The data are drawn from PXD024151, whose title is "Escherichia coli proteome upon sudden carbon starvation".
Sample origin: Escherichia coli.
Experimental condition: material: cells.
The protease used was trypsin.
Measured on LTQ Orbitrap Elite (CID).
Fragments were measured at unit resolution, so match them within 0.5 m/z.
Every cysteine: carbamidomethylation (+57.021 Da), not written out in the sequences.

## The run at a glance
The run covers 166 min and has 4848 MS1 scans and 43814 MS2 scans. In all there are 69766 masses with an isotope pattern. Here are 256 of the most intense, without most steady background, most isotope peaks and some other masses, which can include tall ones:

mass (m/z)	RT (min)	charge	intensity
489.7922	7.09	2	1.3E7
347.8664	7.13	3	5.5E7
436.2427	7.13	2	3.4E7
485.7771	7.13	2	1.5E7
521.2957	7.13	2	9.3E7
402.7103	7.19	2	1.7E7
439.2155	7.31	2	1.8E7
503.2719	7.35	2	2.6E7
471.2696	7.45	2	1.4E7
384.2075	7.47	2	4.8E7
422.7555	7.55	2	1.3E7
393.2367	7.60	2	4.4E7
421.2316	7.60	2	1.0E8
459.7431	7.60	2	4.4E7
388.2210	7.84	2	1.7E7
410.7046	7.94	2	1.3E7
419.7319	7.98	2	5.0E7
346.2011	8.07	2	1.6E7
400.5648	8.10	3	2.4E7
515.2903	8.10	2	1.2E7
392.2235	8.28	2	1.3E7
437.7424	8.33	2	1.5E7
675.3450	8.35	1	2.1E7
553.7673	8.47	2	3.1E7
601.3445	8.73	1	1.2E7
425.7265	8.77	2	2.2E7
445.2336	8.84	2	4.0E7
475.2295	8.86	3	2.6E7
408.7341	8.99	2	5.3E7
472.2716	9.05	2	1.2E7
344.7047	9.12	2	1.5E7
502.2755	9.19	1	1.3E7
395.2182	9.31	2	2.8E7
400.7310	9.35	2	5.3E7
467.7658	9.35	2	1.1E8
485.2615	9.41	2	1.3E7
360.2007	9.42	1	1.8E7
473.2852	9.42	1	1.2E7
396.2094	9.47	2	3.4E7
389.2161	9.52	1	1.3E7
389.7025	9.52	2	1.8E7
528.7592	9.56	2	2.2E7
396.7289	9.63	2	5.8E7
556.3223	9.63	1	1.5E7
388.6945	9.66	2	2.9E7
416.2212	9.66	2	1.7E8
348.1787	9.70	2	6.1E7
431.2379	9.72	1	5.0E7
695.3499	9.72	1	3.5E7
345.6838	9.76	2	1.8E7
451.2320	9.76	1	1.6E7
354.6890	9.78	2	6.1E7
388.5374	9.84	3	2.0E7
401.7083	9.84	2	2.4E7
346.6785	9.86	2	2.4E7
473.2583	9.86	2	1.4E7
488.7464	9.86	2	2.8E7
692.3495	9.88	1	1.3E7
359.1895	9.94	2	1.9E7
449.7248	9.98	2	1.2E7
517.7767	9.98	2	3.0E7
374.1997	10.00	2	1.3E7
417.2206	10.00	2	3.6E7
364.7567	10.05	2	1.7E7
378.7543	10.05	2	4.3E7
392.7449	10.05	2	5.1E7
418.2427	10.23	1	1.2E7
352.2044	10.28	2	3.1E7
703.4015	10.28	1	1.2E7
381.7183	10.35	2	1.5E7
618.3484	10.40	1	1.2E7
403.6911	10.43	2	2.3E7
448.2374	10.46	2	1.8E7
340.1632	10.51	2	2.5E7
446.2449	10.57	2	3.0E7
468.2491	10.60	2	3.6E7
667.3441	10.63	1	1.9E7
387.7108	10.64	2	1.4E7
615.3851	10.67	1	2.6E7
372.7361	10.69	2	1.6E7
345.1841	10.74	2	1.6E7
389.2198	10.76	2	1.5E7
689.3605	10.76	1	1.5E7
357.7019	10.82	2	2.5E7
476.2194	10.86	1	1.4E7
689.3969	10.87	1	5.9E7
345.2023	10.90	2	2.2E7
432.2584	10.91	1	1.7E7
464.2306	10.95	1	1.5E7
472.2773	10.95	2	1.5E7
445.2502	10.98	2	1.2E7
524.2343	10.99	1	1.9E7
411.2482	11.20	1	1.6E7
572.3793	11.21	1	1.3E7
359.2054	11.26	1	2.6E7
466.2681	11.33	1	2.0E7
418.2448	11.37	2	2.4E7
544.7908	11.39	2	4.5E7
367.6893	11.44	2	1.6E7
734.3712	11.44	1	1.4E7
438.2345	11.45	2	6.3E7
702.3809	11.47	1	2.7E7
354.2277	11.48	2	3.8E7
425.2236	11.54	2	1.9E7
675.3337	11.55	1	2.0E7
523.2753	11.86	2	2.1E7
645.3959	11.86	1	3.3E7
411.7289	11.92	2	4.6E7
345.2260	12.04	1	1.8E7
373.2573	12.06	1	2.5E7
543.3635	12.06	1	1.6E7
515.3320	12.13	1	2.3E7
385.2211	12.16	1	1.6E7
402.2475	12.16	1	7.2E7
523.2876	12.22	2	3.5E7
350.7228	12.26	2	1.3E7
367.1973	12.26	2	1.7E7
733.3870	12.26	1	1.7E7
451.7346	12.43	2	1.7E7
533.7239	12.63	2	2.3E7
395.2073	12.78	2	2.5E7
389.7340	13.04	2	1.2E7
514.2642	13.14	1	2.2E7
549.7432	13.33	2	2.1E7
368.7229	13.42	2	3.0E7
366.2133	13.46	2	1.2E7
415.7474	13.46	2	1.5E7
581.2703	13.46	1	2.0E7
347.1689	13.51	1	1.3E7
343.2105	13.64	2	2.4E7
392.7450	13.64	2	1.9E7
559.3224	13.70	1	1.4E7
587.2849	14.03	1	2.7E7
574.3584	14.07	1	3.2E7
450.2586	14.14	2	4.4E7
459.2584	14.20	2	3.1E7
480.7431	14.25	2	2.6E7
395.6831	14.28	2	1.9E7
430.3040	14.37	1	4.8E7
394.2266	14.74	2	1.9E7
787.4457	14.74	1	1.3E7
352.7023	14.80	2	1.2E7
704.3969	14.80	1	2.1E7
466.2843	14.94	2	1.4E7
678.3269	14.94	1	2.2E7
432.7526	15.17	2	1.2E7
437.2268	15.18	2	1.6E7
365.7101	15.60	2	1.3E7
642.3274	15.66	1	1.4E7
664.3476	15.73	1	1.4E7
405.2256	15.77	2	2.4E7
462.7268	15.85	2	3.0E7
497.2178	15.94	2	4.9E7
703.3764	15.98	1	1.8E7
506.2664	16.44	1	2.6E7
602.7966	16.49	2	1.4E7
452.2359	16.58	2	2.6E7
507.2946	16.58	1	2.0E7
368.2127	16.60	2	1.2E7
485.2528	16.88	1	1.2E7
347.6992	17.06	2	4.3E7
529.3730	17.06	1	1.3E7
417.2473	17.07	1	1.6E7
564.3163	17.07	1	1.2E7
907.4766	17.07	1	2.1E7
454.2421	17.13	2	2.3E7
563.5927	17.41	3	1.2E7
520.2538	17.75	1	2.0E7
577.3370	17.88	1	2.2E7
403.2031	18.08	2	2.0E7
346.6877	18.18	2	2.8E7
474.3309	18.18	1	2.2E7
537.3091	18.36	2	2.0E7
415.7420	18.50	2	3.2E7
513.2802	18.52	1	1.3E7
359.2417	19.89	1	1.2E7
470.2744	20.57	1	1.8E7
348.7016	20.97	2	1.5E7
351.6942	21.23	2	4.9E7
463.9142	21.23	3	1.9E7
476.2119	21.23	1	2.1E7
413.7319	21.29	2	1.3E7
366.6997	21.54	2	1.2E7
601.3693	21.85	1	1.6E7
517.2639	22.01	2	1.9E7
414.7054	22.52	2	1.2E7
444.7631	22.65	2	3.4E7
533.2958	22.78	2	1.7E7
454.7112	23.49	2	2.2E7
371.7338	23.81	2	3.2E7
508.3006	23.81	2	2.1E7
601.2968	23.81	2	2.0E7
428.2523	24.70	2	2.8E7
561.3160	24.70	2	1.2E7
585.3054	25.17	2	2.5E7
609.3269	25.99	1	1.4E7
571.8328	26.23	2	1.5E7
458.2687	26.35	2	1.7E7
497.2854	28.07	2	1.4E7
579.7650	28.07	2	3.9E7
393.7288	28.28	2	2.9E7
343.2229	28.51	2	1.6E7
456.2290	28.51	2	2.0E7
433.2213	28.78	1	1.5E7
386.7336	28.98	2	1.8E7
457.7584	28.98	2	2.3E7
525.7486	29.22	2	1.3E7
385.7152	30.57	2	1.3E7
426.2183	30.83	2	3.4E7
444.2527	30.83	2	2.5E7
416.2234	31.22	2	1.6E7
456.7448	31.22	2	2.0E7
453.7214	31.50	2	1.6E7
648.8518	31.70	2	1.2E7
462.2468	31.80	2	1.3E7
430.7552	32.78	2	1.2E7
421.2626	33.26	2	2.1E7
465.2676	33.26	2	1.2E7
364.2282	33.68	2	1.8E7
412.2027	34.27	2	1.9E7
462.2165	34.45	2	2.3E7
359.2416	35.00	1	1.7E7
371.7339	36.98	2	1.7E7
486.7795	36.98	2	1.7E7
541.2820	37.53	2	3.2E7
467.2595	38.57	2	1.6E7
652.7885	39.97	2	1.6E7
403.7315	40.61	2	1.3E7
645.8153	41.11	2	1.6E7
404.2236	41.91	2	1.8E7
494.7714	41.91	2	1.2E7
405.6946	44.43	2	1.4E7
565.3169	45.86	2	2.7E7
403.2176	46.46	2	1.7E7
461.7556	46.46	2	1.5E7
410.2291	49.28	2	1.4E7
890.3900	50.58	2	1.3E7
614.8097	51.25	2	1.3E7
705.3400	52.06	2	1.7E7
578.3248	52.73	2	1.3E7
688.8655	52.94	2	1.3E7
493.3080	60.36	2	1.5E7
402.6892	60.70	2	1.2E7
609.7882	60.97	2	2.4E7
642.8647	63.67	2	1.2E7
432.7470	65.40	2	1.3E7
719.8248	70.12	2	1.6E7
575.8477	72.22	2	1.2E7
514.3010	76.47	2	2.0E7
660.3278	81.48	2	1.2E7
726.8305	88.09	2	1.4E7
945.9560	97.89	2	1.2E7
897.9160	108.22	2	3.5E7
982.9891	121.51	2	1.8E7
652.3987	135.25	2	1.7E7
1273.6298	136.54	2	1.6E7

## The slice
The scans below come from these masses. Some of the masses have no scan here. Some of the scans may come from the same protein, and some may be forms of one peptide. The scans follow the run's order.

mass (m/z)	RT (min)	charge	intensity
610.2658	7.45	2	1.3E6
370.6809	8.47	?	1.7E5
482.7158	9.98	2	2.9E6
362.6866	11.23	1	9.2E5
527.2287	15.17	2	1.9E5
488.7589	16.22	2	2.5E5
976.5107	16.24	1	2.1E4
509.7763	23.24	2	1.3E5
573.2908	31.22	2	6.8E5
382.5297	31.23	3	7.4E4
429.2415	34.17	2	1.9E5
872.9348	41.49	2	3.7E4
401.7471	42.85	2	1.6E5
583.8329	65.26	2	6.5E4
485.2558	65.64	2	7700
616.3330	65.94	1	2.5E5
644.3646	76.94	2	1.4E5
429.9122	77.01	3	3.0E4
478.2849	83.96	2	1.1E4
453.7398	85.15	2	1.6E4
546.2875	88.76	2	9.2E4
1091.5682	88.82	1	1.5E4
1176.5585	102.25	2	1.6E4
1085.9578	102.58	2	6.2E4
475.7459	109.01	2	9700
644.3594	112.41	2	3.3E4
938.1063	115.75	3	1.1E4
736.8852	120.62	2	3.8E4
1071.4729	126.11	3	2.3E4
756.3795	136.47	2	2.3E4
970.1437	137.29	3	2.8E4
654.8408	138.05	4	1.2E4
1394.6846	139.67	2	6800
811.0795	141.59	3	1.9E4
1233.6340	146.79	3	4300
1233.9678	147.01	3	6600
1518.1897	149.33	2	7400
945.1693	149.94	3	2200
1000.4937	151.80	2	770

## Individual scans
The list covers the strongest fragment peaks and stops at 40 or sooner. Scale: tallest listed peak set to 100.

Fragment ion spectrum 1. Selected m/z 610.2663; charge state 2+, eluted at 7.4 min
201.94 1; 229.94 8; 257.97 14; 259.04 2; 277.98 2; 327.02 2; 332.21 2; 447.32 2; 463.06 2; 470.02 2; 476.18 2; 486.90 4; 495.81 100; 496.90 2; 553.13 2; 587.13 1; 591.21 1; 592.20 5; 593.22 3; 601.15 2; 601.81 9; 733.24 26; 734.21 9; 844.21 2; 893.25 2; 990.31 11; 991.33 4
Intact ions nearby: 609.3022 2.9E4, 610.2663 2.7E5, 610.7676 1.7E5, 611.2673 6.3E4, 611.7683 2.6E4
Possible sequences:
1) NDPCPCGSGKK (99%)
Labelled peaks: {"a2": 201.94, "b2": 229.94, "y2-NH3": 257.97, "b3": 327.02, "y3": 332.21, "b4-NH3": 470.02, "y9^2": 495.81, "y10^2": 553.13, "parent-H2O^2": 601.15, "y7": 733.24, "y7+i": 734.21, "y8": 893.25, "y9": 990.31, "y9+i": 991.33}

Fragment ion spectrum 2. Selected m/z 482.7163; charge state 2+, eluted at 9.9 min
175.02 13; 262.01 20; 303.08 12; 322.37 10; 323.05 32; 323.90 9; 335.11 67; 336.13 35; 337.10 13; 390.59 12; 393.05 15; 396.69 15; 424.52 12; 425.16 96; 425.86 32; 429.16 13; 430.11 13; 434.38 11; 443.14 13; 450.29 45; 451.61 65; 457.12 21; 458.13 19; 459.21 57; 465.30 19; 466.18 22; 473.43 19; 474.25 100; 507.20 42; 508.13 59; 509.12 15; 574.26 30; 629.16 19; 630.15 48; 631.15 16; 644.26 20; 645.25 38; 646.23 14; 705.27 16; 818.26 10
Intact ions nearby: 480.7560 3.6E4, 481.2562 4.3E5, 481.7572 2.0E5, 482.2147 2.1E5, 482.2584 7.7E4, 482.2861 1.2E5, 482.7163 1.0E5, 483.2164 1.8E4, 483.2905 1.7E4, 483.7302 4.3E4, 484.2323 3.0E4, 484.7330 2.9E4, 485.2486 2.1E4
Possible sequences: no confident match

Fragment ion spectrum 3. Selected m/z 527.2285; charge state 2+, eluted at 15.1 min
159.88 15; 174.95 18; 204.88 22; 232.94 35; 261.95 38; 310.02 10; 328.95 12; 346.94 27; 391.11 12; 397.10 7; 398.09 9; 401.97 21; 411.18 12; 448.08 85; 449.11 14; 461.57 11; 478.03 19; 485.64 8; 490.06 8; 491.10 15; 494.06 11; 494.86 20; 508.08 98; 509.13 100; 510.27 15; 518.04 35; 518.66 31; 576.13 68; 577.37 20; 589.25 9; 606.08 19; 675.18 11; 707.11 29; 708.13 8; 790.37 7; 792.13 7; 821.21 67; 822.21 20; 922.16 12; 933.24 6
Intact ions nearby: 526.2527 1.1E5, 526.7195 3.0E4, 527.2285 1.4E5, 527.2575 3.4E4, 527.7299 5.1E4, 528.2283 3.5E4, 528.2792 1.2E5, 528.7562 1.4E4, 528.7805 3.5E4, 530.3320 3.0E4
Possible sequences:
1) MTNMQGESR (99%)
Labelled peaks: {"y1": 174.95, "a2": 204.88, "b2": 232.94, "y2": 261.95, "b3-H2O": 328.95, "b3": 346.94, "y3": 391.11, "y7^2": 411.18, "y4": 448.08, "y4+i": 449.11, "y8^2": 461.57, "b4": 478.03, "parent-H2O^2": 518.04, "y5": 576.13, "b5": 606.08, "y6": 707.11, "y6+i": 708.13, "b7": 792.13, "y7": 821.21, "y7+i": 822.21, "y8": 922.16}

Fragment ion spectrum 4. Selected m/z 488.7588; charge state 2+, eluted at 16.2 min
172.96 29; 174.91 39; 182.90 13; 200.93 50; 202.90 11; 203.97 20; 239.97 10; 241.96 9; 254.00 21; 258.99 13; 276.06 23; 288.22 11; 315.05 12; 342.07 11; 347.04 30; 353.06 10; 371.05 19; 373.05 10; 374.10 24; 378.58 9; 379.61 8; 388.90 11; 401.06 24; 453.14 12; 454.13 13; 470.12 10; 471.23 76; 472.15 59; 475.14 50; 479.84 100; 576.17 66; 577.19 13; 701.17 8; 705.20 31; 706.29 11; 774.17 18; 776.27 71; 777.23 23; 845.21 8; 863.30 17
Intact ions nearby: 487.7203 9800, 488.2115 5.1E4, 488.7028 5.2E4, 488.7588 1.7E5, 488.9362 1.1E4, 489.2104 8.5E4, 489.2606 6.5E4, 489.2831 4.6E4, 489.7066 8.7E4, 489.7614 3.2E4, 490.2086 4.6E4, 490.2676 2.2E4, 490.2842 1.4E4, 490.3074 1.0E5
Possible sequences:
1) LSAETQATR (99%)
Labelled peaks: {"a2": 172.96, "y1": 174.91, "b2-H2O": 182.90, "b2": 200.93, "b3-H2O": 254.00, "y2-NH3": 258.99, "y2": 276.06, "y3": 347.04, "y6^2": 353.06, "a4": 373.05, "b4": 401.06, "y4": 475.14, "parent-H2O^2": 479.84, "y5": 576.17, "y5+i": 577.19, "b7": 701.17, "y6": 705.20, "y6+i": 706.29, "y7": 776.27, "y7+i": 777.23, "y8": 863.30}

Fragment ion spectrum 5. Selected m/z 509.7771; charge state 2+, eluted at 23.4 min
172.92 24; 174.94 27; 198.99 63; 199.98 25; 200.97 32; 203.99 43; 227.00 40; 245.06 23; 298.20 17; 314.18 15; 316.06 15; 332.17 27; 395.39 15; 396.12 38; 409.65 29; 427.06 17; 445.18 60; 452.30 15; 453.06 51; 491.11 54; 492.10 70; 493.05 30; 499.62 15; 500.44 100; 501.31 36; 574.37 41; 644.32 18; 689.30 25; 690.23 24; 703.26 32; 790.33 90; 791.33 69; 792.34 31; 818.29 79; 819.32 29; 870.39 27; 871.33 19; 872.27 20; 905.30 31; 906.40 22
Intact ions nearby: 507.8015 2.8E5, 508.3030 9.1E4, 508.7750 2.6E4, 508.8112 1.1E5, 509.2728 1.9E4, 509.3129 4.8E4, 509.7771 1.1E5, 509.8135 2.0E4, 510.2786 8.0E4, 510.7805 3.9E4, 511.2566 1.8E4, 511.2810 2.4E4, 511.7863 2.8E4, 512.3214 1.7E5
Possible sequences:
1) LSDEELKGK (99%)
Labelled peaks: {"a2": 172.92, "b2": 200.97, "y2": 203.99, "y3-H2O": 314.18, "b3": 316.06, "y3": 332.17, "y7^2": 409.65, "b4-H2O": 427.06, "y4": 445.18, "y8^2": 453.06, "parent-H2O^2": 500.44, "y5": 574.37, "y6": 703.26, "y7": 818.29, "y7+i": 819.32, "b8": 872.27, "y8": 905.30, "y8+i": 906.40}

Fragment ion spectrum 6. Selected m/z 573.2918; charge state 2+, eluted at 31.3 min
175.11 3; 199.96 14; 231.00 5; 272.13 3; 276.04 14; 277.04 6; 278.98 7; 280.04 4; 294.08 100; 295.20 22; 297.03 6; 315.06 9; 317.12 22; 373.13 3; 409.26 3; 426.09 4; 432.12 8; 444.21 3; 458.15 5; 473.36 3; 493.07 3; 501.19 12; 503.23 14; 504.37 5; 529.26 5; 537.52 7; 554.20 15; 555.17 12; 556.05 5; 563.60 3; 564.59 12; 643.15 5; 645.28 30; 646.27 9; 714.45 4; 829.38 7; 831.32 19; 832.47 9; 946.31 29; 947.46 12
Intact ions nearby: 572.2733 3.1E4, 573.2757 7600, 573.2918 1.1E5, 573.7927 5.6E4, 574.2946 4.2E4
Possible sequences:
1) AKDWAAADAAR (99%)
Labelled peaks: {"y1": 175.11, "b2": 199.96, "b3-H2O": 297.03, "b3": 315.06, "y3": 317.12, "y4": 432.12, "b4": 501.19, "y5": 503.23, "y5+i": 504.37, "b5-H2O": 554.20, "b6": 643.15, "y7": 645.28, "y7+i": 646.27, "b8": 829.38, "y8": 831.32, "y8+i": 832.47, "y9": 946.31, "y9+i": 947.46}

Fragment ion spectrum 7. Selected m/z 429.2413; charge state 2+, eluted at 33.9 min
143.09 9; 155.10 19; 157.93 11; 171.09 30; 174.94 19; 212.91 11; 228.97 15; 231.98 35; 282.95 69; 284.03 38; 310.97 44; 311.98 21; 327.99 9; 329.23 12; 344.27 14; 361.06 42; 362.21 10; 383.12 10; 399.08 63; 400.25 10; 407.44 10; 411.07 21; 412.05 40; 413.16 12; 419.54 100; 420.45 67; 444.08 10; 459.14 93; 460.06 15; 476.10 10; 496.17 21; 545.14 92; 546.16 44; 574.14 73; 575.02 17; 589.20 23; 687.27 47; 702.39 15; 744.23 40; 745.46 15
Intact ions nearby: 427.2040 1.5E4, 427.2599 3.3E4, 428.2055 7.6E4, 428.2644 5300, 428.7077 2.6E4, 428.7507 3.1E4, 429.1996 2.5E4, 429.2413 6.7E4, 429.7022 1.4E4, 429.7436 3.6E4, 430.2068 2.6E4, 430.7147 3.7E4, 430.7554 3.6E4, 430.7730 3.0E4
Possible sequences:
1) LGIDPQSK (99%)
Labelled peaks: {"a2": 143.09, "b2": 171.09, "y6^2": 344.27, "b4": 399.08, "b4+i": 400.25, "y4": 459.14, "y4+i": 460.06, "b5": 496.17, "y5": 574.14, "y5+i": 575.02, "y6": 687.27, "y7": 744.23}

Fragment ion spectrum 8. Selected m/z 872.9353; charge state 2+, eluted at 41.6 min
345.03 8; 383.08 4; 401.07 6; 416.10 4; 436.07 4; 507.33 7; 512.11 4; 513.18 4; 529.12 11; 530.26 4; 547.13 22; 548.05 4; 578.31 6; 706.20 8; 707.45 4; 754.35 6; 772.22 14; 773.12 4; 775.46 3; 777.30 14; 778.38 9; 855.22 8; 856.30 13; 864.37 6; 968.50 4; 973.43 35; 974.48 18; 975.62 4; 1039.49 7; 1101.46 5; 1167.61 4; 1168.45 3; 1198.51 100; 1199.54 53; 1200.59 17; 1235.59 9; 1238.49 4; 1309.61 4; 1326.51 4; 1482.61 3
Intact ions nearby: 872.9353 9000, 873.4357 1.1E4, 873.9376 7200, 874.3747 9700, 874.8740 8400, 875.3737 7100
Possible sequences:
1) AMSEQPQPVAGAAASTTK (99%)
Labelled peaks: {"b4-H2O": 401.07, "y4": 436.07, "y5": 507.33, "b5-H2O": 529.12, "b5-H2O+i": 530.26, "b5": 547.13, "b5+i": 548.05, "y6": 578.31, "y8": 706.20, "b7-H2O": 754.35, "b7": 772.22, "b7+i": 773.12, "y9": 777.30, "b9": 968.50, "y11": 973.43, "y11+i": 974.48, "b10": 1039.49, "y12": 1101.46, "b12": 1167.61, "b12+i": 1168.45, "y13": 1198.51, "y13+i": 1199.54, "b13": 1238.49, "y14": 1326.51}

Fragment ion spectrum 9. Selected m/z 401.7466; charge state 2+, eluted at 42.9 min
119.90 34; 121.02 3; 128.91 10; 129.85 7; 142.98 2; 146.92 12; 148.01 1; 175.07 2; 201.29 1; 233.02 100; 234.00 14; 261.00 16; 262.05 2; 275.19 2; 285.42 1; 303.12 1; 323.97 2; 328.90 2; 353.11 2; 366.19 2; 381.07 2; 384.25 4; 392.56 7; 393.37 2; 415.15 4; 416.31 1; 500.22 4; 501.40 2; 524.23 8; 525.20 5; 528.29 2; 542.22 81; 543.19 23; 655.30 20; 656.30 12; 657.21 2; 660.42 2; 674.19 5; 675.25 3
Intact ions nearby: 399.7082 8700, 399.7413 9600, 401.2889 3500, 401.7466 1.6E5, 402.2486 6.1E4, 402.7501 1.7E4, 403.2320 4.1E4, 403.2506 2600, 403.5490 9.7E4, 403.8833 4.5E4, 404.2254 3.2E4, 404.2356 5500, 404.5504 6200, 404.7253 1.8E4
Possible sequences:
1) FIN[-17.0265]GLKK (70%)
Labelled peaks: {"y1-H2O": 128.91, "y1": 146.92, "a2": 233.02, "b2": 261.00, "parent-H2O^2": 392.56, "b4": 415.15, "b4+i": 416.31, "a5": 500.22, "y5-H2O": 524.23, "b5": 528.29, "y5": 542.22, "y5+i": 543.19, "y6": 655.30, "b6": 656.30, "b6+i": 657.21}

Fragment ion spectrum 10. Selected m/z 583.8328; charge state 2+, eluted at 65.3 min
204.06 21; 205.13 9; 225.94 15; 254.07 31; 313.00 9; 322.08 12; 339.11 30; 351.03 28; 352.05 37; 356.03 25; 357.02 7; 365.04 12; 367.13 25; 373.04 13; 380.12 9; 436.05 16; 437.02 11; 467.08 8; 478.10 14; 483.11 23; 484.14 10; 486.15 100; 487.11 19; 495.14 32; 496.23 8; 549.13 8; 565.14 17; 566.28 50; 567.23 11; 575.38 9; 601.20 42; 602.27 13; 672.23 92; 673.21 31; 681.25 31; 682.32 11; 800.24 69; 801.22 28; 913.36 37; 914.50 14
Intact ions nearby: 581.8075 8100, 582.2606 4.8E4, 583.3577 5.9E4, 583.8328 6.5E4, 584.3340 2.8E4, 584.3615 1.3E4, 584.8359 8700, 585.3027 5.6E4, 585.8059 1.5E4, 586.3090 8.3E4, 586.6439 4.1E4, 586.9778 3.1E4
Possible sequences:
1) GPVLQADPTLR (99%)
Labelled peaks: {"a3": 225.94, "b3": 254.07, "a4": 339.11, "b4": 367.13, "b5-NH3": 478.10, "y4": 486.15, "y4+i": 487.11, "b5": 495.14, "b5+i": 496.23, "b6-NH3": 549.13, "b6": 566.28, "b6+i": 567.23, "y5": 601.20, "y5+i": 602.27, "y6": 672.23, "y6+i": 673.21, "b7": 681.25, "b7+i": 682.32, "y7": 800.24, "y7+i": 801.22, "y8": 913.36, "y8+i": 914.50}

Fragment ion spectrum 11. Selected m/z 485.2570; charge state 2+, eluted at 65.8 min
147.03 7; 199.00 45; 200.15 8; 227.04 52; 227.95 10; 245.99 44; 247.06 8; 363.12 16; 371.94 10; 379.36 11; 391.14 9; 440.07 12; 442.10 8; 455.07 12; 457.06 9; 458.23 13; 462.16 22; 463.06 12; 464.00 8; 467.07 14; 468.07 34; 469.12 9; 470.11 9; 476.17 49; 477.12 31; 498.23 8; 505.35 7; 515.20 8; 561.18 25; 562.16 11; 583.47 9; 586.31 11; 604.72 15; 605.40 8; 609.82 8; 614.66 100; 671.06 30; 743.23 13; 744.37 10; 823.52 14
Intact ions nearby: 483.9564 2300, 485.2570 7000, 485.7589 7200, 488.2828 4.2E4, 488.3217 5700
Possible sequences: unidentified

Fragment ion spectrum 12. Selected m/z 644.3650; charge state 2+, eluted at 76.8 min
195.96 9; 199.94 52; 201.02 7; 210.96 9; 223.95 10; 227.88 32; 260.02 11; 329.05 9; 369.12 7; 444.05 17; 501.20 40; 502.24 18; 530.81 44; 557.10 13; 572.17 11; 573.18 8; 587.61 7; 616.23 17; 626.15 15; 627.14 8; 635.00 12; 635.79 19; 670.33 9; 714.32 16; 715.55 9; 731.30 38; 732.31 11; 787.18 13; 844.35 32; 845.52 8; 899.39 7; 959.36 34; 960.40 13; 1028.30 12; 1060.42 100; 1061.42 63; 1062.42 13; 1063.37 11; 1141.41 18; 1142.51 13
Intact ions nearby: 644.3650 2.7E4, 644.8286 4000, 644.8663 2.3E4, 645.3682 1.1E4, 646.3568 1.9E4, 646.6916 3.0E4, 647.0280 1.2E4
Possible sequences:
1) NITDIDDKIIK (99%)
Labelled peaks: {"a2": 199.94, "b2-NH3": 210.96, "b2": 227.88, "y2": 260.02, "b3": 329.05, "b4": 444.05, "y4": 501.20, "y4+i": 502.24, "y9^2": 530.81, "b5": 557.10, "y10^2": 587.61, "y5": 616.23, "parent-H2O^2": 635.00, "y6-NH3": 714.32, "y6": 731.30, "y6+i": 732.31, "b7": 787.18, "y7": 844.35, "y7+i": 845.52, "y8": 959.36, "y8+i": 960.40, "b9": 1028.30, "y9": 1060.42, "y9+i": 1061.42, "b10": 1141.41, "b10+i": 1142.51}

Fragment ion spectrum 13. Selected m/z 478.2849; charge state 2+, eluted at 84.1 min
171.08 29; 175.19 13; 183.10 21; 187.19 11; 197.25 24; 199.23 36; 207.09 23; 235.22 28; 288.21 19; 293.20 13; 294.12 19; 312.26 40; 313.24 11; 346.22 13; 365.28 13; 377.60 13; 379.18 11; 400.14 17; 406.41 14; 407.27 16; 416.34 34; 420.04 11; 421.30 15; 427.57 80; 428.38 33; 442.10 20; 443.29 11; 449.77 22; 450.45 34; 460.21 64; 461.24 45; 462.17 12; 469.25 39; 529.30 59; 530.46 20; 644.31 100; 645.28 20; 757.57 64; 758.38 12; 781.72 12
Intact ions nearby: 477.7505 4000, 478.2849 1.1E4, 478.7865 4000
Possible sequences:
1) TPLDLQLR (99%)
Labelled peaks: {"a2": 171.08, "y1": 175.19, "b2": 199.23, "y2": 288.21, "b3-H2O": 294.12, "b3": 312.26, "y3": 416.34, "parent-H2O^2": 469.25, "y4": 529.30, "y4+i": 530.46, "y5": 644.31, "y5+i": 645.28, "y6": 757.57, "y6+i": 758.38}

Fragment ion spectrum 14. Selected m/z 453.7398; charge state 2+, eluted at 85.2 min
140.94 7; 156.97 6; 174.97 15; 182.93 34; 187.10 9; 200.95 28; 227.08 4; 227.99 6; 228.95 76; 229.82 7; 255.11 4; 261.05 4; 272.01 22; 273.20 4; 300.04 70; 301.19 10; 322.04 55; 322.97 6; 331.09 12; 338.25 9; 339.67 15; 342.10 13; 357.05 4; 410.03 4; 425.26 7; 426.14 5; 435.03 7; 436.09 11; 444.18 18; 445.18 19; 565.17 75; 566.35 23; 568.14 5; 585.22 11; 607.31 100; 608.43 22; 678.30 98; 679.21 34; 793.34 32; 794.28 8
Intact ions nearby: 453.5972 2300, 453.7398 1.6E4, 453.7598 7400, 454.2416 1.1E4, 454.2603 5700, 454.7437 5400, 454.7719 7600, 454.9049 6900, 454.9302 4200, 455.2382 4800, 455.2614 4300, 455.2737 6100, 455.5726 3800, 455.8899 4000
Possible sequences:
1) LDINEFR (99%)
Labelled peaks: {"y1-H2O": 156.97, "y1": 174.97, "a2": 200.95, "b2": 228.95, "y2": 322.04, "y5^2": 339.67, "b3": 342.10, "y4": 565.17, "y4+i": 566.35, "b5-NH3": 568.14, "b5": 585.22, "y5": 678.30, "y5+i": 679.21, "y6": 793.34, "y6+i": 794.28}

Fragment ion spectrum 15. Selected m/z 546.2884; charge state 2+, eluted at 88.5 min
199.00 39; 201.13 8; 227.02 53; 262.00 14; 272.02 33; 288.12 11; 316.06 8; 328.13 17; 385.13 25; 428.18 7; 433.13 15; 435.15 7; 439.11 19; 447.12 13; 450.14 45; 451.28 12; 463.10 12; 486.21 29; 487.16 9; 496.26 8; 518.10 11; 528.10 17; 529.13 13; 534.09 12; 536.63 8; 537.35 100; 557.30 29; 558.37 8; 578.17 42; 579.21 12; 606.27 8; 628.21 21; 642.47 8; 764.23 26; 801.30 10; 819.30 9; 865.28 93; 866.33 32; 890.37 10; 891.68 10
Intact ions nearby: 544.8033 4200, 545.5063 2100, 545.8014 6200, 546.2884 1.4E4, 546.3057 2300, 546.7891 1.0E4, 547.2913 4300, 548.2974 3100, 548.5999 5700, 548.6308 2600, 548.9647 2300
Possible sequences:
1) ILTWQGMSR (99%)
Labelled peaks: {"a2": 199.00, "b2": 227.02, "y2": 262.00, "b3": 328.13, "y4-NH3 or y7^2": 433.13, "y4": 450.14, "y4+i": 451.28, "a4": 486.21, "b4-H2O": 496.26, "parent-H2O^2": 537.35, "y5": 578.17, "y5+i": 579.21, "y6": 764.23, "y7": 865.28, "y7+i": 866.33}

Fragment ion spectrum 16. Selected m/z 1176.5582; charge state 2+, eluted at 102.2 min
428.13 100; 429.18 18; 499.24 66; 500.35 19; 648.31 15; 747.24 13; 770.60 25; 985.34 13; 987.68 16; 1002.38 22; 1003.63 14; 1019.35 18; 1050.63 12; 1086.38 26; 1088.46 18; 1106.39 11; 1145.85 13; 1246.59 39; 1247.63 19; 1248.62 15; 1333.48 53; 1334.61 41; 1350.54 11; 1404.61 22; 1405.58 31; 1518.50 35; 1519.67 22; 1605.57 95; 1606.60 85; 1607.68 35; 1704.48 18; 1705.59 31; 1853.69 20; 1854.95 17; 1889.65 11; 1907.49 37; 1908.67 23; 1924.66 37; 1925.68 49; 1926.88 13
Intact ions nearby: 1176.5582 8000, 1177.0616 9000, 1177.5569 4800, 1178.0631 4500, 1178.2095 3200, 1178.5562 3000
Possible sequences: none found

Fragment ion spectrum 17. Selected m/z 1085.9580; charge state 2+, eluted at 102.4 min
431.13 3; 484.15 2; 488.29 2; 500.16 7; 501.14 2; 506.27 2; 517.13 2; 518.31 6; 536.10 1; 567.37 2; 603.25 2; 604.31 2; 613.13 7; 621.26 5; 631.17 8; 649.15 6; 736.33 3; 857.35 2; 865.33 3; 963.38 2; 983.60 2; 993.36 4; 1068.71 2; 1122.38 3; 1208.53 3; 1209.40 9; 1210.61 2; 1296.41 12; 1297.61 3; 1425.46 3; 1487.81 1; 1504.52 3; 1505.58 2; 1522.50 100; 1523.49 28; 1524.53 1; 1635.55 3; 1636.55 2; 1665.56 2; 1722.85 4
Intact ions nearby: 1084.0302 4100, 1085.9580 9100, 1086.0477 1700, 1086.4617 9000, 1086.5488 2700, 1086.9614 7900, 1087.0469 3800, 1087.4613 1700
Possible sequences:
1) EGFDSLPESSEQEDDMLDK (99%)
Labelled peaks: {"b4-H2O": 431.13, "y4": 506.27, "b5": 536.10, "y5-H2O": 603.25, "b6-H2O": 631.17, "b6": 649.15, "y6": 736.33, "y7": 865.33, "y8": 993.36, "y9": 1122.38, "y10": 1209.40, "y11": 1296.41, "y12": 1425.46, "y13-H2O": 1504.52, "y13": 1522.50, "y13+i": 1523.49, "y14": 1635.55, "y14+i": 1636.55, "b15": 1665.56, "y15": 1722.85}

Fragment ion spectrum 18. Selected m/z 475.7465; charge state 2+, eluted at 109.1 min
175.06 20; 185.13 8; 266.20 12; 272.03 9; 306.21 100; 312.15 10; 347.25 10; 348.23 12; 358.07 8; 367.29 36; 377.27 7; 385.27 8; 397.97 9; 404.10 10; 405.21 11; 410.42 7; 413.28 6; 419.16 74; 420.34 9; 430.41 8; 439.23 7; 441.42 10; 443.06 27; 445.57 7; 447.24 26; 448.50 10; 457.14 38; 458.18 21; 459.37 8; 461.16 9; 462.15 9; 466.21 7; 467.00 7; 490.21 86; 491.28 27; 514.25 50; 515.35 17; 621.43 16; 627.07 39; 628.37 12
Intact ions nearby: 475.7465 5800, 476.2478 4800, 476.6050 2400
Possible sequences:
1) ESLMALMR (99%)
Labelled peaks: {"y1": 175.06, "y2": 306.21, "b3-H2O": 312.15, "y3": 419.16, "y3+i": 420.34, "b4-H2O": 443.06, "b4": 461.16, "y4": 490.21, "y4+i": 491.28, "b5-H2O": 514.25, "b5-H2O+i": 515.35}

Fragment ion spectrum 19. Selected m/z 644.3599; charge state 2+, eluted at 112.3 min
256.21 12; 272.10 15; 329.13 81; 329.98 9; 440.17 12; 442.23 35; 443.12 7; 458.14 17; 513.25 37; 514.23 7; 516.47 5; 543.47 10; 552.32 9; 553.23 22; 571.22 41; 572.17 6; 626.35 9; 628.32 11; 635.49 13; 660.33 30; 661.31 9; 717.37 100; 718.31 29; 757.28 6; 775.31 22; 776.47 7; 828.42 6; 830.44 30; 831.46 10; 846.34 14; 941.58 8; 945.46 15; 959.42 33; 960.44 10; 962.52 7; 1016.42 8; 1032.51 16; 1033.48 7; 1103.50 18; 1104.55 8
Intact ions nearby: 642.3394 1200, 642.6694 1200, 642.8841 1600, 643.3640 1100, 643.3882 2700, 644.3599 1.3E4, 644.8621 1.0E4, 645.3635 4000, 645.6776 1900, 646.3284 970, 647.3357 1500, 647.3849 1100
Possible sequences:
1) LAASDLGFALGPR (99%)
Labelled peaks: {"b3": 256.21, "y2": 272.10, "y3": 329.13, "b5-H2O": 440.17, "y4": 442.23, "y4+i": 443.12, "b5": 458.14, "y5": 513.25, "y5+i": 514.23, "y11-H2O^2": 543.47, "y11^2": 552.32, "b6-H2O": 553.23, "b6": 571.22, "b6+i": 572.17, "b7": 628.32, "parent-H2O^2": 635.49, "y6": 660.33, "y6+i": 661.31, "y7": 717.37, "y7+i": 718.31, "b8-H2O": 757.28, "b8": 775.31, "b8+i": 776.47, "b9-H2O": 828.42, "y8": 830.44, "y8+i": 831.46, "b9": 846.34, "b10-H2O": 941.58, "y9": 945.46, "b10": 959.42, "b10+i": 960.44, "b11": 1016.42, "y10": 1032.51, "y10+i": 1033.48, "y11": 1103.50, "y11+i": 1104.55}

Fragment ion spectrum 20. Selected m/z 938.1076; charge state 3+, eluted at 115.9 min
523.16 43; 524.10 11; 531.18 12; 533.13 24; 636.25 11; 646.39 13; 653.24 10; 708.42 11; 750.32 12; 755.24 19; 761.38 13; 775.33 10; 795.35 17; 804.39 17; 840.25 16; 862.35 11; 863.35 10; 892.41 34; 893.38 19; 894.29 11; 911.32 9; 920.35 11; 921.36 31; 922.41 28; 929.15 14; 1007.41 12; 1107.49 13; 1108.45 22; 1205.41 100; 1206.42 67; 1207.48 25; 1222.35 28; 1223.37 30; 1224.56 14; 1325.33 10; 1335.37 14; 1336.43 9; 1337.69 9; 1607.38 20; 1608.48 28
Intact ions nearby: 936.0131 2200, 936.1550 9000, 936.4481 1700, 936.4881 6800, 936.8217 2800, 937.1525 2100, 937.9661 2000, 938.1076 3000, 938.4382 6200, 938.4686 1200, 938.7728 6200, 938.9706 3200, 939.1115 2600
Possible sequences:
1) GHAYVADNGDVM[+15.9949]FDVPTDPTYGVLSR (90%)
Labelled peaks: {"y5": 531.18, "b14^2": 755.24, "y7": 795.35, "b15^2": 804.39, "y8": 892.41, "y8+i": 893.38, "y9": 1007.41, "y20^2": 1107.49, "y10": 1108.45, "y11": 1205.41, "y11+i": 1206.42}

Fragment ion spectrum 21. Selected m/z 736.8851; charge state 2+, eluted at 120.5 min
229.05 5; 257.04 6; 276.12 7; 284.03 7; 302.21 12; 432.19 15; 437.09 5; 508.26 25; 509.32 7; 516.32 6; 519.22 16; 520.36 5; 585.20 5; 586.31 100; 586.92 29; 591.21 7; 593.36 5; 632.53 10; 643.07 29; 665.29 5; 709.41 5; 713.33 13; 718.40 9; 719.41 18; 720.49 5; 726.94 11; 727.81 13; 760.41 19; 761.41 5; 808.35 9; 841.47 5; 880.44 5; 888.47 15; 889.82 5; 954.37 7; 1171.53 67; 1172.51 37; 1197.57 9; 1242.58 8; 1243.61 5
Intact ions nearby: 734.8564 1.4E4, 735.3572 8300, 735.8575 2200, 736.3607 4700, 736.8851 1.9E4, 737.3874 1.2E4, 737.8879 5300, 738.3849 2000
Possible sequences:
1) GMLPWQQLSGVEK (99%)
Labelled peaks: {"y2": 276.12, "b3-H2O": 284.03, "b3": 302.21, "y4": 432.19, "y5": 519.22, "y5+i": 520.36, "b5": 585.20, "y10^2": 586.31, "y6": 632.53, "y11^2": 643.07, "b6": 713.33, "parent-H2O^2": 727.81, "y7": 760.41, "y7+i": 761.41, "b7": 841.47, "y8": 888.47, "b8": 954.37, "y10": 1171.53, "y10+i": 1172.51, "b11": 1197.57}

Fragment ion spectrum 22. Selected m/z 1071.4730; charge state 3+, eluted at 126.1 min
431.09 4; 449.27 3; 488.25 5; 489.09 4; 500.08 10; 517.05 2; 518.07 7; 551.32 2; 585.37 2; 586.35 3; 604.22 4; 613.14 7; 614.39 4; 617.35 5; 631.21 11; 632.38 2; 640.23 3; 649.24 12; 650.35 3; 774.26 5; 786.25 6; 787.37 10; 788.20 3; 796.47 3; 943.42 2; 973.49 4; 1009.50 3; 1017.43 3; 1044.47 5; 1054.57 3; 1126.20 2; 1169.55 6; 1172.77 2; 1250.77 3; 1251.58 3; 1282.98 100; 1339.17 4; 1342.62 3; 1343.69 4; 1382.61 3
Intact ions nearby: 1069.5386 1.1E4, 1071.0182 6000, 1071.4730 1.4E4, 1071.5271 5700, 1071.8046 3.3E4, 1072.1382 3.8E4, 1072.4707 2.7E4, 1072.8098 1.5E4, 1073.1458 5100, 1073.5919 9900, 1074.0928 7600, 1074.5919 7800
Possible sequences:
1) EGFDSLPESSEQEDDM[+15.9949]LDKAWGLEPESR (90%)
Labelled peaks: {"b4-H2O": 431.09, "b4": 449.27, "y4": 488.25, "y5": 617.35, "b6-H2O": 631.21, "b6-H2O+i": 632.38, "b6": 649.24, "b6+i": 650.35, "y7": 787.37, "y7+i": 788.20, "y8": 973.49, "y9": 1044.47, "y19^2": 1126.20, "y20^2": 1169.55, "y22^2": 1282.98, "y23^2": 1339.17}

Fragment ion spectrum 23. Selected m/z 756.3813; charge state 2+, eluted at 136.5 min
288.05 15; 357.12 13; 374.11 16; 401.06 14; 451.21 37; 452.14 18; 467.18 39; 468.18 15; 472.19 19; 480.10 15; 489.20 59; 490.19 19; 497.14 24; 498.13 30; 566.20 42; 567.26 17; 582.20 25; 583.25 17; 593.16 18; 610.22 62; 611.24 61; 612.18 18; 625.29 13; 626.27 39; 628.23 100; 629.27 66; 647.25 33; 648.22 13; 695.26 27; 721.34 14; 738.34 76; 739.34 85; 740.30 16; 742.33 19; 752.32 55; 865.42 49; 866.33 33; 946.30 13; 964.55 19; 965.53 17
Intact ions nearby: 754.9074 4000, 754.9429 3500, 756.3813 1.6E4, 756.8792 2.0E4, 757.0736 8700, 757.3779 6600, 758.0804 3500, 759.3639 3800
Possible sequences:
1) SSMLEVLGEDYIR (99%)
Labelled peaks: {"b3-H2O": 288.05, "b4-H2O": 401.06, "y3": 451.21, "y4": 566.20, "y4+i": 567.26, "b6": 647.25, "b6+i": 648.22, "y5": 695.26, "b7-H2O": 742.33, "y6": 752.32, "y7": 865.42, "y7+i": 866.33, "b9": 946.30, "y8": 964.55}

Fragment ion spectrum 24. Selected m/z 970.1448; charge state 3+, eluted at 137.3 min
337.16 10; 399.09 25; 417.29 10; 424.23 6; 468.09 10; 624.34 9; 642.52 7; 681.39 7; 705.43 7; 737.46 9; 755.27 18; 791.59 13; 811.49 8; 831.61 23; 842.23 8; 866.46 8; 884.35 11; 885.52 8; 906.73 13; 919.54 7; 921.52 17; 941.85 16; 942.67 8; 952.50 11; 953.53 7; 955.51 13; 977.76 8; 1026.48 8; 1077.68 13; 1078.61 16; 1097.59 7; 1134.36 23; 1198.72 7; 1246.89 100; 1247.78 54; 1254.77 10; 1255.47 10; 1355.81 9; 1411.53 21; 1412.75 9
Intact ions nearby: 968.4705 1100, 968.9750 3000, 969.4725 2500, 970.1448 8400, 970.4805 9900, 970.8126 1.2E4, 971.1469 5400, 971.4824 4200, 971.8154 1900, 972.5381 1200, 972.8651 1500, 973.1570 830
Possible sequences:
1) SLSEPGALEAAAETGLPVCLMHMQGNPK (90%)
Labelled peaks: {"b4-H2O": 399.09, "b4": 417.29, "b7-H2O": 624.34, "b8-H2O": 737.46, "b8": 755.27, "y14^2": 791.59, "y7": 811.49, "y24^3": 831.61, "y15^2": 842.23, "b9-H2O": 866.46, "b9": 884.35, "b9+i": 885.52, "y16^2": 906.73, "y17^2": 941.85, "b10": 955.51, "y18^2": 977.76, "b11": 1026.48, "y20^2": 1077.68, "b12": 1097.59, "y21^2": 1134.36, "y24^2": 1246.89, "y12": 1411.53}

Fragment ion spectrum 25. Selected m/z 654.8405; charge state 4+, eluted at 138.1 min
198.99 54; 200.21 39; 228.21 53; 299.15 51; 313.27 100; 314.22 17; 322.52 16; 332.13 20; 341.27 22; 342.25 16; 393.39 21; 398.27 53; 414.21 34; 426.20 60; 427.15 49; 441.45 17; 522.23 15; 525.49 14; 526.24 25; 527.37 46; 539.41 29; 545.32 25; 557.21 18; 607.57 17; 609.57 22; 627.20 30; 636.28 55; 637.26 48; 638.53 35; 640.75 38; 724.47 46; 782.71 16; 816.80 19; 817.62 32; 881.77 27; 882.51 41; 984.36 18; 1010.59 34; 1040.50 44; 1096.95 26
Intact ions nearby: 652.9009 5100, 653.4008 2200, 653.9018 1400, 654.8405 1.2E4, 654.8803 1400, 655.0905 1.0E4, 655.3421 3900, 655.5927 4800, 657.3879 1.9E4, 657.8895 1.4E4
Possible sequences:
1) VVNIINAMEPEMEKLSDEELKGK (90%)
Labelled peaks: {"b2": 198.99, "b3": 313.27, "y3": 332.13, "b4 or y11^3": 426.20, "b5-NH3": 522.23, "b5": 539.41, "y14^3": 545.32, "y5-NH3": 557.21, "y11^2": 638.53, "b7": 724.47, "y14^2": 816.80, "y15^2": 881.77, "b9": 984.36}

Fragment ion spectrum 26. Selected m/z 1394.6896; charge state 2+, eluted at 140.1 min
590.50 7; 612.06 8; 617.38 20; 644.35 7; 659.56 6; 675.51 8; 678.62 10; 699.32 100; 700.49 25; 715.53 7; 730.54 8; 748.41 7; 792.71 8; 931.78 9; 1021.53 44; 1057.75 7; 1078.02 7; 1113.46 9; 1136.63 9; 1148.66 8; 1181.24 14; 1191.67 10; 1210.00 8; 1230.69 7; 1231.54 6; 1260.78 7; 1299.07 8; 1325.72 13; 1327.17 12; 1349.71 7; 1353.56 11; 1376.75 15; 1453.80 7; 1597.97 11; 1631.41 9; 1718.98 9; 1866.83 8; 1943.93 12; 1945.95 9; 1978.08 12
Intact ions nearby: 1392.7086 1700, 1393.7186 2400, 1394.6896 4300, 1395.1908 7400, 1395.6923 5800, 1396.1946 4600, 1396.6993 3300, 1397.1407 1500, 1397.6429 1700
Possible sequences:
1) ATIDAYIPPQSLEEM[+15.9949]WDIPGLQER (90%)
Labelled peaks: {"b6-H2O": 617.38, "y6": 699.32, "y6+i": 700.49, "b7-H2O": 730.54, "b7": 748.41, "y18^2": 1078.02, "y9": 1113.46, "y10": 1260.78, "y14": 1718.98, "y16": 1943.93}

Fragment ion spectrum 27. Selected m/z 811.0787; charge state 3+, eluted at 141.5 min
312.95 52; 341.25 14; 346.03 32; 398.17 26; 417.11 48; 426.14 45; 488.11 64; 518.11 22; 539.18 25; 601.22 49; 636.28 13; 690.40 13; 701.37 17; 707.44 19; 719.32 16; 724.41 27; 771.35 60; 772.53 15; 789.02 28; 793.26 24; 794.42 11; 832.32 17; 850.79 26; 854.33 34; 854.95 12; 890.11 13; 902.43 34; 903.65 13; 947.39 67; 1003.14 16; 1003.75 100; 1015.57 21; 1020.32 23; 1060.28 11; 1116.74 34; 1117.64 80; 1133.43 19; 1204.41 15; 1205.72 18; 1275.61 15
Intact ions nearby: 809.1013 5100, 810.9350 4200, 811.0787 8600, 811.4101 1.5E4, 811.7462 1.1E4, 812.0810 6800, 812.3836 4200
Relative to scan 25, the neutral mass is about 185.12 Da lighter. The peaks in common include scan 25's b3 and b5. Shifted by that mass, divided by the ion's charge: scan 25's y15^2 to 789.02 (y13^2 here).
Possible sequences:
1) VVNIINAMEPEMEKLSDEELK (90%)
Labelled peaks: {"b3": 312.95, "a4": 398.17, "y7^2": 417.11, "b4": 426.14, "y4": 518.11, "b5": 539.18, "b6-NH3": 636.28, "y12^2 or b7": 724.41, "y13^2": 789.02, "y14^2": 854.33, "y15^2": 890.11, "y16^2": 947.39, "y17^2": 1003.75, "y18^2": 1060.28, "y19^2": 1116.74, "y10-NH3": 1204.41}

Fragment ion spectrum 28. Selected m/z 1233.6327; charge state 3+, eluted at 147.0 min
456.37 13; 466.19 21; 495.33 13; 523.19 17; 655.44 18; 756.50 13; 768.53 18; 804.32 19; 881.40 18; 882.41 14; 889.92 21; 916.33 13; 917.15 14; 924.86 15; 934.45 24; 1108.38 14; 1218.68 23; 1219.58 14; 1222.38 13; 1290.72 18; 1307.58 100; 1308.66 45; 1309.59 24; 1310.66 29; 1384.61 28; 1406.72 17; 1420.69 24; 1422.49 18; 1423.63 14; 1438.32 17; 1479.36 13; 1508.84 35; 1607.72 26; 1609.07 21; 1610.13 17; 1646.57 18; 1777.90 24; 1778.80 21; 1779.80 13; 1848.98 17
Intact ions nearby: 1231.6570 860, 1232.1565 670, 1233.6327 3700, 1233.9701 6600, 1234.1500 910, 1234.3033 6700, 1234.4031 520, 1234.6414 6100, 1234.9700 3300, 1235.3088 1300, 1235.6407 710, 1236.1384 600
Possible sequences:
1) TPPLGPQDQPDYLNAAVALETSLAPEELLNHTQR (90%)
Labelled peaks: {"b5": 466.19, "y4-H2O": 523.19, "y5": 655.44, "y6": 768.53, "y7": 881.40, "b17^2": 889.92, "b18^2": 924.86, "b9": 934.45, "y10-H2O": 1218.68, "y10-H2O+i": 1219.58, "y11-NH3": 1290.72, "y11": 1307.58, "y11+i": 1308.66, "y12": 1420.69, "b13": 1422.49, "b13+i": 1423.63, "y26-H2O^2": 1438.32, "a14": 1508.84, "b15": 1607.72, "y14 or y29-NH3^2": 1609.07, "b17": 1777.90, "b17+i": 1778.80, "b18": 1848.98}

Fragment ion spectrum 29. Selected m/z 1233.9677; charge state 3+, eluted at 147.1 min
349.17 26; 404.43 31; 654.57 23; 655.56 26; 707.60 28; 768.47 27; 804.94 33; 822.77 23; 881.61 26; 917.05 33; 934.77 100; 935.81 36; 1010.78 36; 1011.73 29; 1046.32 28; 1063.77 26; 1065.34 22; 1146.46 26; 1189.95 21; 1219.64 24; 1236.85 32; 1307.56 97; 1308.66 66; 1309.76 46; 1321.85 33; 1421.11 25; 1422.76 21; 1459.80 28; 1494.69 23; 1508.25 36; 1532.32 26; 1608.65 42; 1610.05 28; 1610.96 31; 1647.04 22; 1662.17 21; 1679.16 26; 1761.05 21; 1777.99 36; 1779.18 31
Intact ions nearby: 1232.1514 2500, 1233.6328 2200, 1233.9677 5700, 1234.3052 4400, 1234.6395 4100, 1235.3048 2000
Possible sequences:
1) TPPLGPQDQPDYLNAAVALETSLAPEELLNHTQR selected as M+1 (90%)
Labelled peaks: {"y3": 404.43, "y11^2": 654.57, "y5": 655.56, "y6": 768.47, "y7": 881.61, "b9": 934.77, "b9+i": 935.81, "y8": 1010.78, "y8+i": 1011.73, "b20^2": 1046.32, "y10": 1236.85, "y11": 1307.56, "y11+i": 1308.66, "y12": 1421.11, "b13": 1422.76, "y13": 1508.25, "y29-H2O^2 or y14": 1608.65, "b16": 1679.16, "b17-NH3": 1761.05, "b17": 1777.99, "b17+i": 1779.18}

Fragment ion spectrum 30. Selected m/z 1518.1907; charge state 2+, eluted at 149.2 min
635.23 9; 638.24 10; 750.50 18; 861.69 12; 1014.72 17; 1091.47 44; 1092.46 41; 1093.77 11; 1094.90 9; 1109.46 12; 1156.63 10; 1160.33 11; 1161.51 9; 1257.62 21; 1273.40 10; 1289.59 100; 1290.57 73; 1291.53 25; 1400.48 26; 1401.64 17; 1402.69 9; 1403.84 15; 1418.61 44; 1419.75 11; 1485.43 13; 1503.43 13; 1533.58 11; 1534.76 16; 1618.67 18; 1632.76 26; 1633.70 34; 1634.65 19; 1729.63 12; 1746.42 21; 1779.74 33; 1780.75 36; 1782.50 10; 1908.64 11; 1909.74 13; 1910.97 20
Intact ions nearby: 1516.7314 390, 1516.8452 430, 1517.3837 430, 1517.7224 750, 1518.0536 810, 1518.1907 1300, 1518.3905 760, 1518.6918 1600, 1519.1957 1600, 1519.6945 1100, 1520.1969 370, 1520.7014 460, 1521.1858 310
Possible sequences:
1) TSGCSGMAYVLEFVDEPTPEDIVFEDK (90%)
Labelled peaks: {"y6": 750.50, "y9": 1091.47, "b11-H2O": 1109.46, "y11": 1289.59, "y11+i": 1290.57, "y12-H2O": 1400.48, "y12": 1418.61, "y12+i": 1419.75, "y13": 1533.58, "y14": 1632.76, "y15": 1779.74, "y15+i": 1780.75, "y16": 1908.64, "y16+i": 1909.74}

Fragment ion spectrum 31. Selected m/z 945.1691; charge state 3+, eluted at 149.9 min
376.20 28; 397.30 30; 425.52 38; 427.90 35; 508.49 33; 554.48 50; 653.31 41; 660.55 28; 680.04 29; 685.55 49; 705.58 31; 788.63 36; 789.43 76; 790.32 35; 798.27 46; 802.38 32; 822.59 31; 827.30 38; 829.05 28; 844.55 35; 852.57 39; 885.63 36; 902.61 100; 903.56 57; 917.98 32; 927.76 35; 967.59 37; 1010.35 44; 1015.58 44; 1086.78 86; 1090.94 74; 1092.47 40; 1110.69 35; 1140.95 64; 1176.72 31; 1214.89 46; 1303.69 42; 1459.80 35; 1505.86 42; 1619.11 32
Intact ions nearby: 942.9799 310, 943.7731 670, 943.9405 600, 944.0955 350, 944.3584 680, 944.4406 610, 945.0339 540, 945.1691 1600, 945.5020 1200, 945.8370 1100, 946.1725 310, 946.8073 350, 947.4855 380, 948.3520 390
Possible sequences:
1) DLPDLVYMTEAEKIQAIIEDIKER selected as M+1 (85%)
Labelled peaks: {"y8^2": 508.49, "b5": 554.48, "b6": 653.31, "y5": 660.55, "y6": 789.43, "y6+i": 790.32, "y20^3": 798.27, "y7": 902.61, "y7+i": 903.56, "y8": 1015.58, "y9": 1086.78, "y18^2": 1090.94, "y10": 1214.89, "b13": 1505.86, "b14": 1619.11}

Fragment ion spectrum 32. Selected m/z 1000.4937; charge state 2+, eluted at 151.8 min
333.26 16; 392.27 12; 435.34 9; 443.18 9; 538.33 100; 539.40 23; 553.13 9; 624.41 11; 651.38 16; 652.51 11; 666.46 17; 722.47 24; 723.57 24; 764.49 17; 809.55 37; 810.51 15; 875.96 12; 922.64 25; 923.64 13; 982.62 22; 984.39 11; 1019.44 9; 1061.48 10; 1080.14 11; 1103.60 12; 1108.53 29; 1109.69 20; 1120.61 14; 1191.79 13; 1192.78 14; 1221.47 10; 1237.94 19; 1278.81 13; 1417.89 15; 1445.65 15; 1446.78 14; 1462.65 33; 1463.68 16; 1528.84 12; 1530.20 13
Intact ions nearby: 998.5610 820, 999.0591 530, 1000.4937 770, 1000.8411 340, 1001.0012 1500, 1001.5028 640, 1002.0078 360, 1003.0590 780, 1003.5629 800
Possible sequences:
1) LQDDEYQWLSALPFFK (90%)
Labelled peaks: {"y4": 538.33, "y4+i": 539.40, "y5": 651.38, "y6": 722.47, "b6": 764.49, "y7": 809.55, "y7+i": 810.51, "y8": 922.64, "y8+i": 923.64, "b8-NH3": 1061.48, "y9": 1108.53, "y9+i": 1109.69, "b9": 1191.79, "b10": 1278.81, "b12-NH3": 1445.65, "b12-NH3+i": 1446.78, "b12": 1462.65, "b12+i": 1463.68, "y12": 1528.84}

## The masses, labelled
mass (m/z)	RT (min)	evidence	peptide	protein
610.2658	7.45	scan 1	NDPCPCGSGKK	secA (or a close relative)
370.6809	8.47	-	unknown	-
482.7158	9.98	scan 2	unknown	-
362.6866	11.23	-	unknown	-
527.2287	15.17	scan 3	MTNMQGESR	marA
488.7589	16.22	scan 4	LSAETQATR	flgF
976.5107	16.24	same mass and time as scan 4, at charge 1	LSAETQATR	flgF
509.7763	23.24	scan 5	LSDEELKGK	secA
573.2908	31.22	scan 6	AKDWAAADAAR	cysS
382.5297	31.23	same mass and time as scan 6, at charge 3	AKDWAAADAAR	cysS
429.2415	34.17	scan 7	LGIDPQSK	pncB
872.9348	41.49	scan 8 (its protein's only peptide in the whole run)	AMSEQPQPVAGAAASTTK	fsr (rests on one peptide)
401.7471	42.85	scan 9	FIN[-17.0265]GLKK (uncertain)	rplT, if the peptide is right
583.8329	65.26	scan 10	GPVLQADPTLR	flgF
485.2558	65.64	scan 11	unknown	-
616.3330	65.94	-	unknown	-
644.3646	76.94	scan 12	NITDIDDKIIK	cysS
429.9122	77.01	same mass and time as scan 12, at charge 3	NITDIDDKIIK	cysS
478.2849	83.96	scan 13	TPLDLQLR	epmB
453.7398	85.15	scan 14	LDINEFR	recJ
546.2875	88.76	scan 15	ILTWQGMSR	recJ
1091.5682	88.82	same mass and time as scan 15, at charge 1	ILTWQGMSR	recJ
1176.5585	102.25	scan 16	unknown	-
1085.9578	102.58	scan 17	EGFDSLPESSEQEDDMLDK	fdx
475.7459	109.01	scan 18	ESLMALMR	sdiA
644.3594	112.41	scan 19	LAASDLGFALGPR	recJ
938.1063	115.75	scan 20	GHAYVADNGDVM[+15.9949]FDVPTDPTYGVLSR	cysS
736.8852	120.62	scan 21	GMLPWQQLSGVEK	recJ
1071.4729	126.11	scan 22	EGFDSLPESSEQEDDM[+15.9949]LDKAWGLEPESR	fdx
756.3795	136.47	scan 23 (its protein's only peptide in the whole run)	SSMLEVLGEDYIR	dppB (rests on one peptide)
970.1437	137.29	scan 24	SLSEPGALEAAAETGLPVCLMHMQGNPK	folP
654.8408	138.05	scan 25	VVNIINAMEPEMEKLSDEELKGK	secA
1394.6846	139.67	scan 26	ATIDAYIPPQSLEEM[+15.9949]WDIPGLQER	secA
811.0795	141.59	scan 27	VVNIINAMEPEMEKLSDEELK	secA
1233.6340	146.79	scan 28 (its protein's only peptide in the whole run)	TPPLGPQDQPDYLNAAVALETSLAPEELLNHTQR	folK (rests on one peptide)
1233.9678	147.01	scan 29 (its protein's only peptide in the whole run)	TPPLGPQDQPDYLNAAVALETSLAPEELLNHTQR selected as M+1	folK (rests on one peptide)
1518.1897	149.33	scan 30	TSGCSGMAYVLEFVDEPTPEDIVFEDK	iscA
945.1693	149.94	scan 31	DLPDLVYMTEAEKIQAIIEDIKER selected as M+1	secA
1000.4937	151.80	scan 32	LQDDEYQWLSALPFFK	pncB

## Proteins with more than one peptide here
- Scans 1, 5, 25, 26, 27 and 31: 6 peptides of Protein translocase subunit SecA (secA, Q8X996). These scans cover residues 24-46, 422-445, 686-709 and 882-892 of its 901 residues. 1 of the peptides could also come from a close relative.
- Scans 4 and 10: 2 peptides of Flagellar basal-body rod protein FlgF (flgF, P75938). These scans cover residues 181-200 of its 251 residues.
- Scans 6, 12 and 20: 3 peptides of Cysteine--tRNA ligase (cysS, P21888). These scans cover residues 66-76, 132-157 and 429-439 of its 461 residues.
- Scans 7 and 32: 2 peptides of Nicotinate phosphoribosyltransferase (pncB, P18133). These scans cover residues 66-81 and 301-308 of its 400 residues.
- Scans 14, 15, 19 and 21: 4 peptides of Single-stranded-DNA-specific exonuclease RecJ (recJ, P21893). These scans cover residues 47-59, 246-254, 278-290 and 556-562 of its 577 residues.
- Scans 17 and 22: 2 peptides of 2Fe-2S ferredoxin (fdx, P0A9R5). These scans cover residues 57-84 of its 111 residues.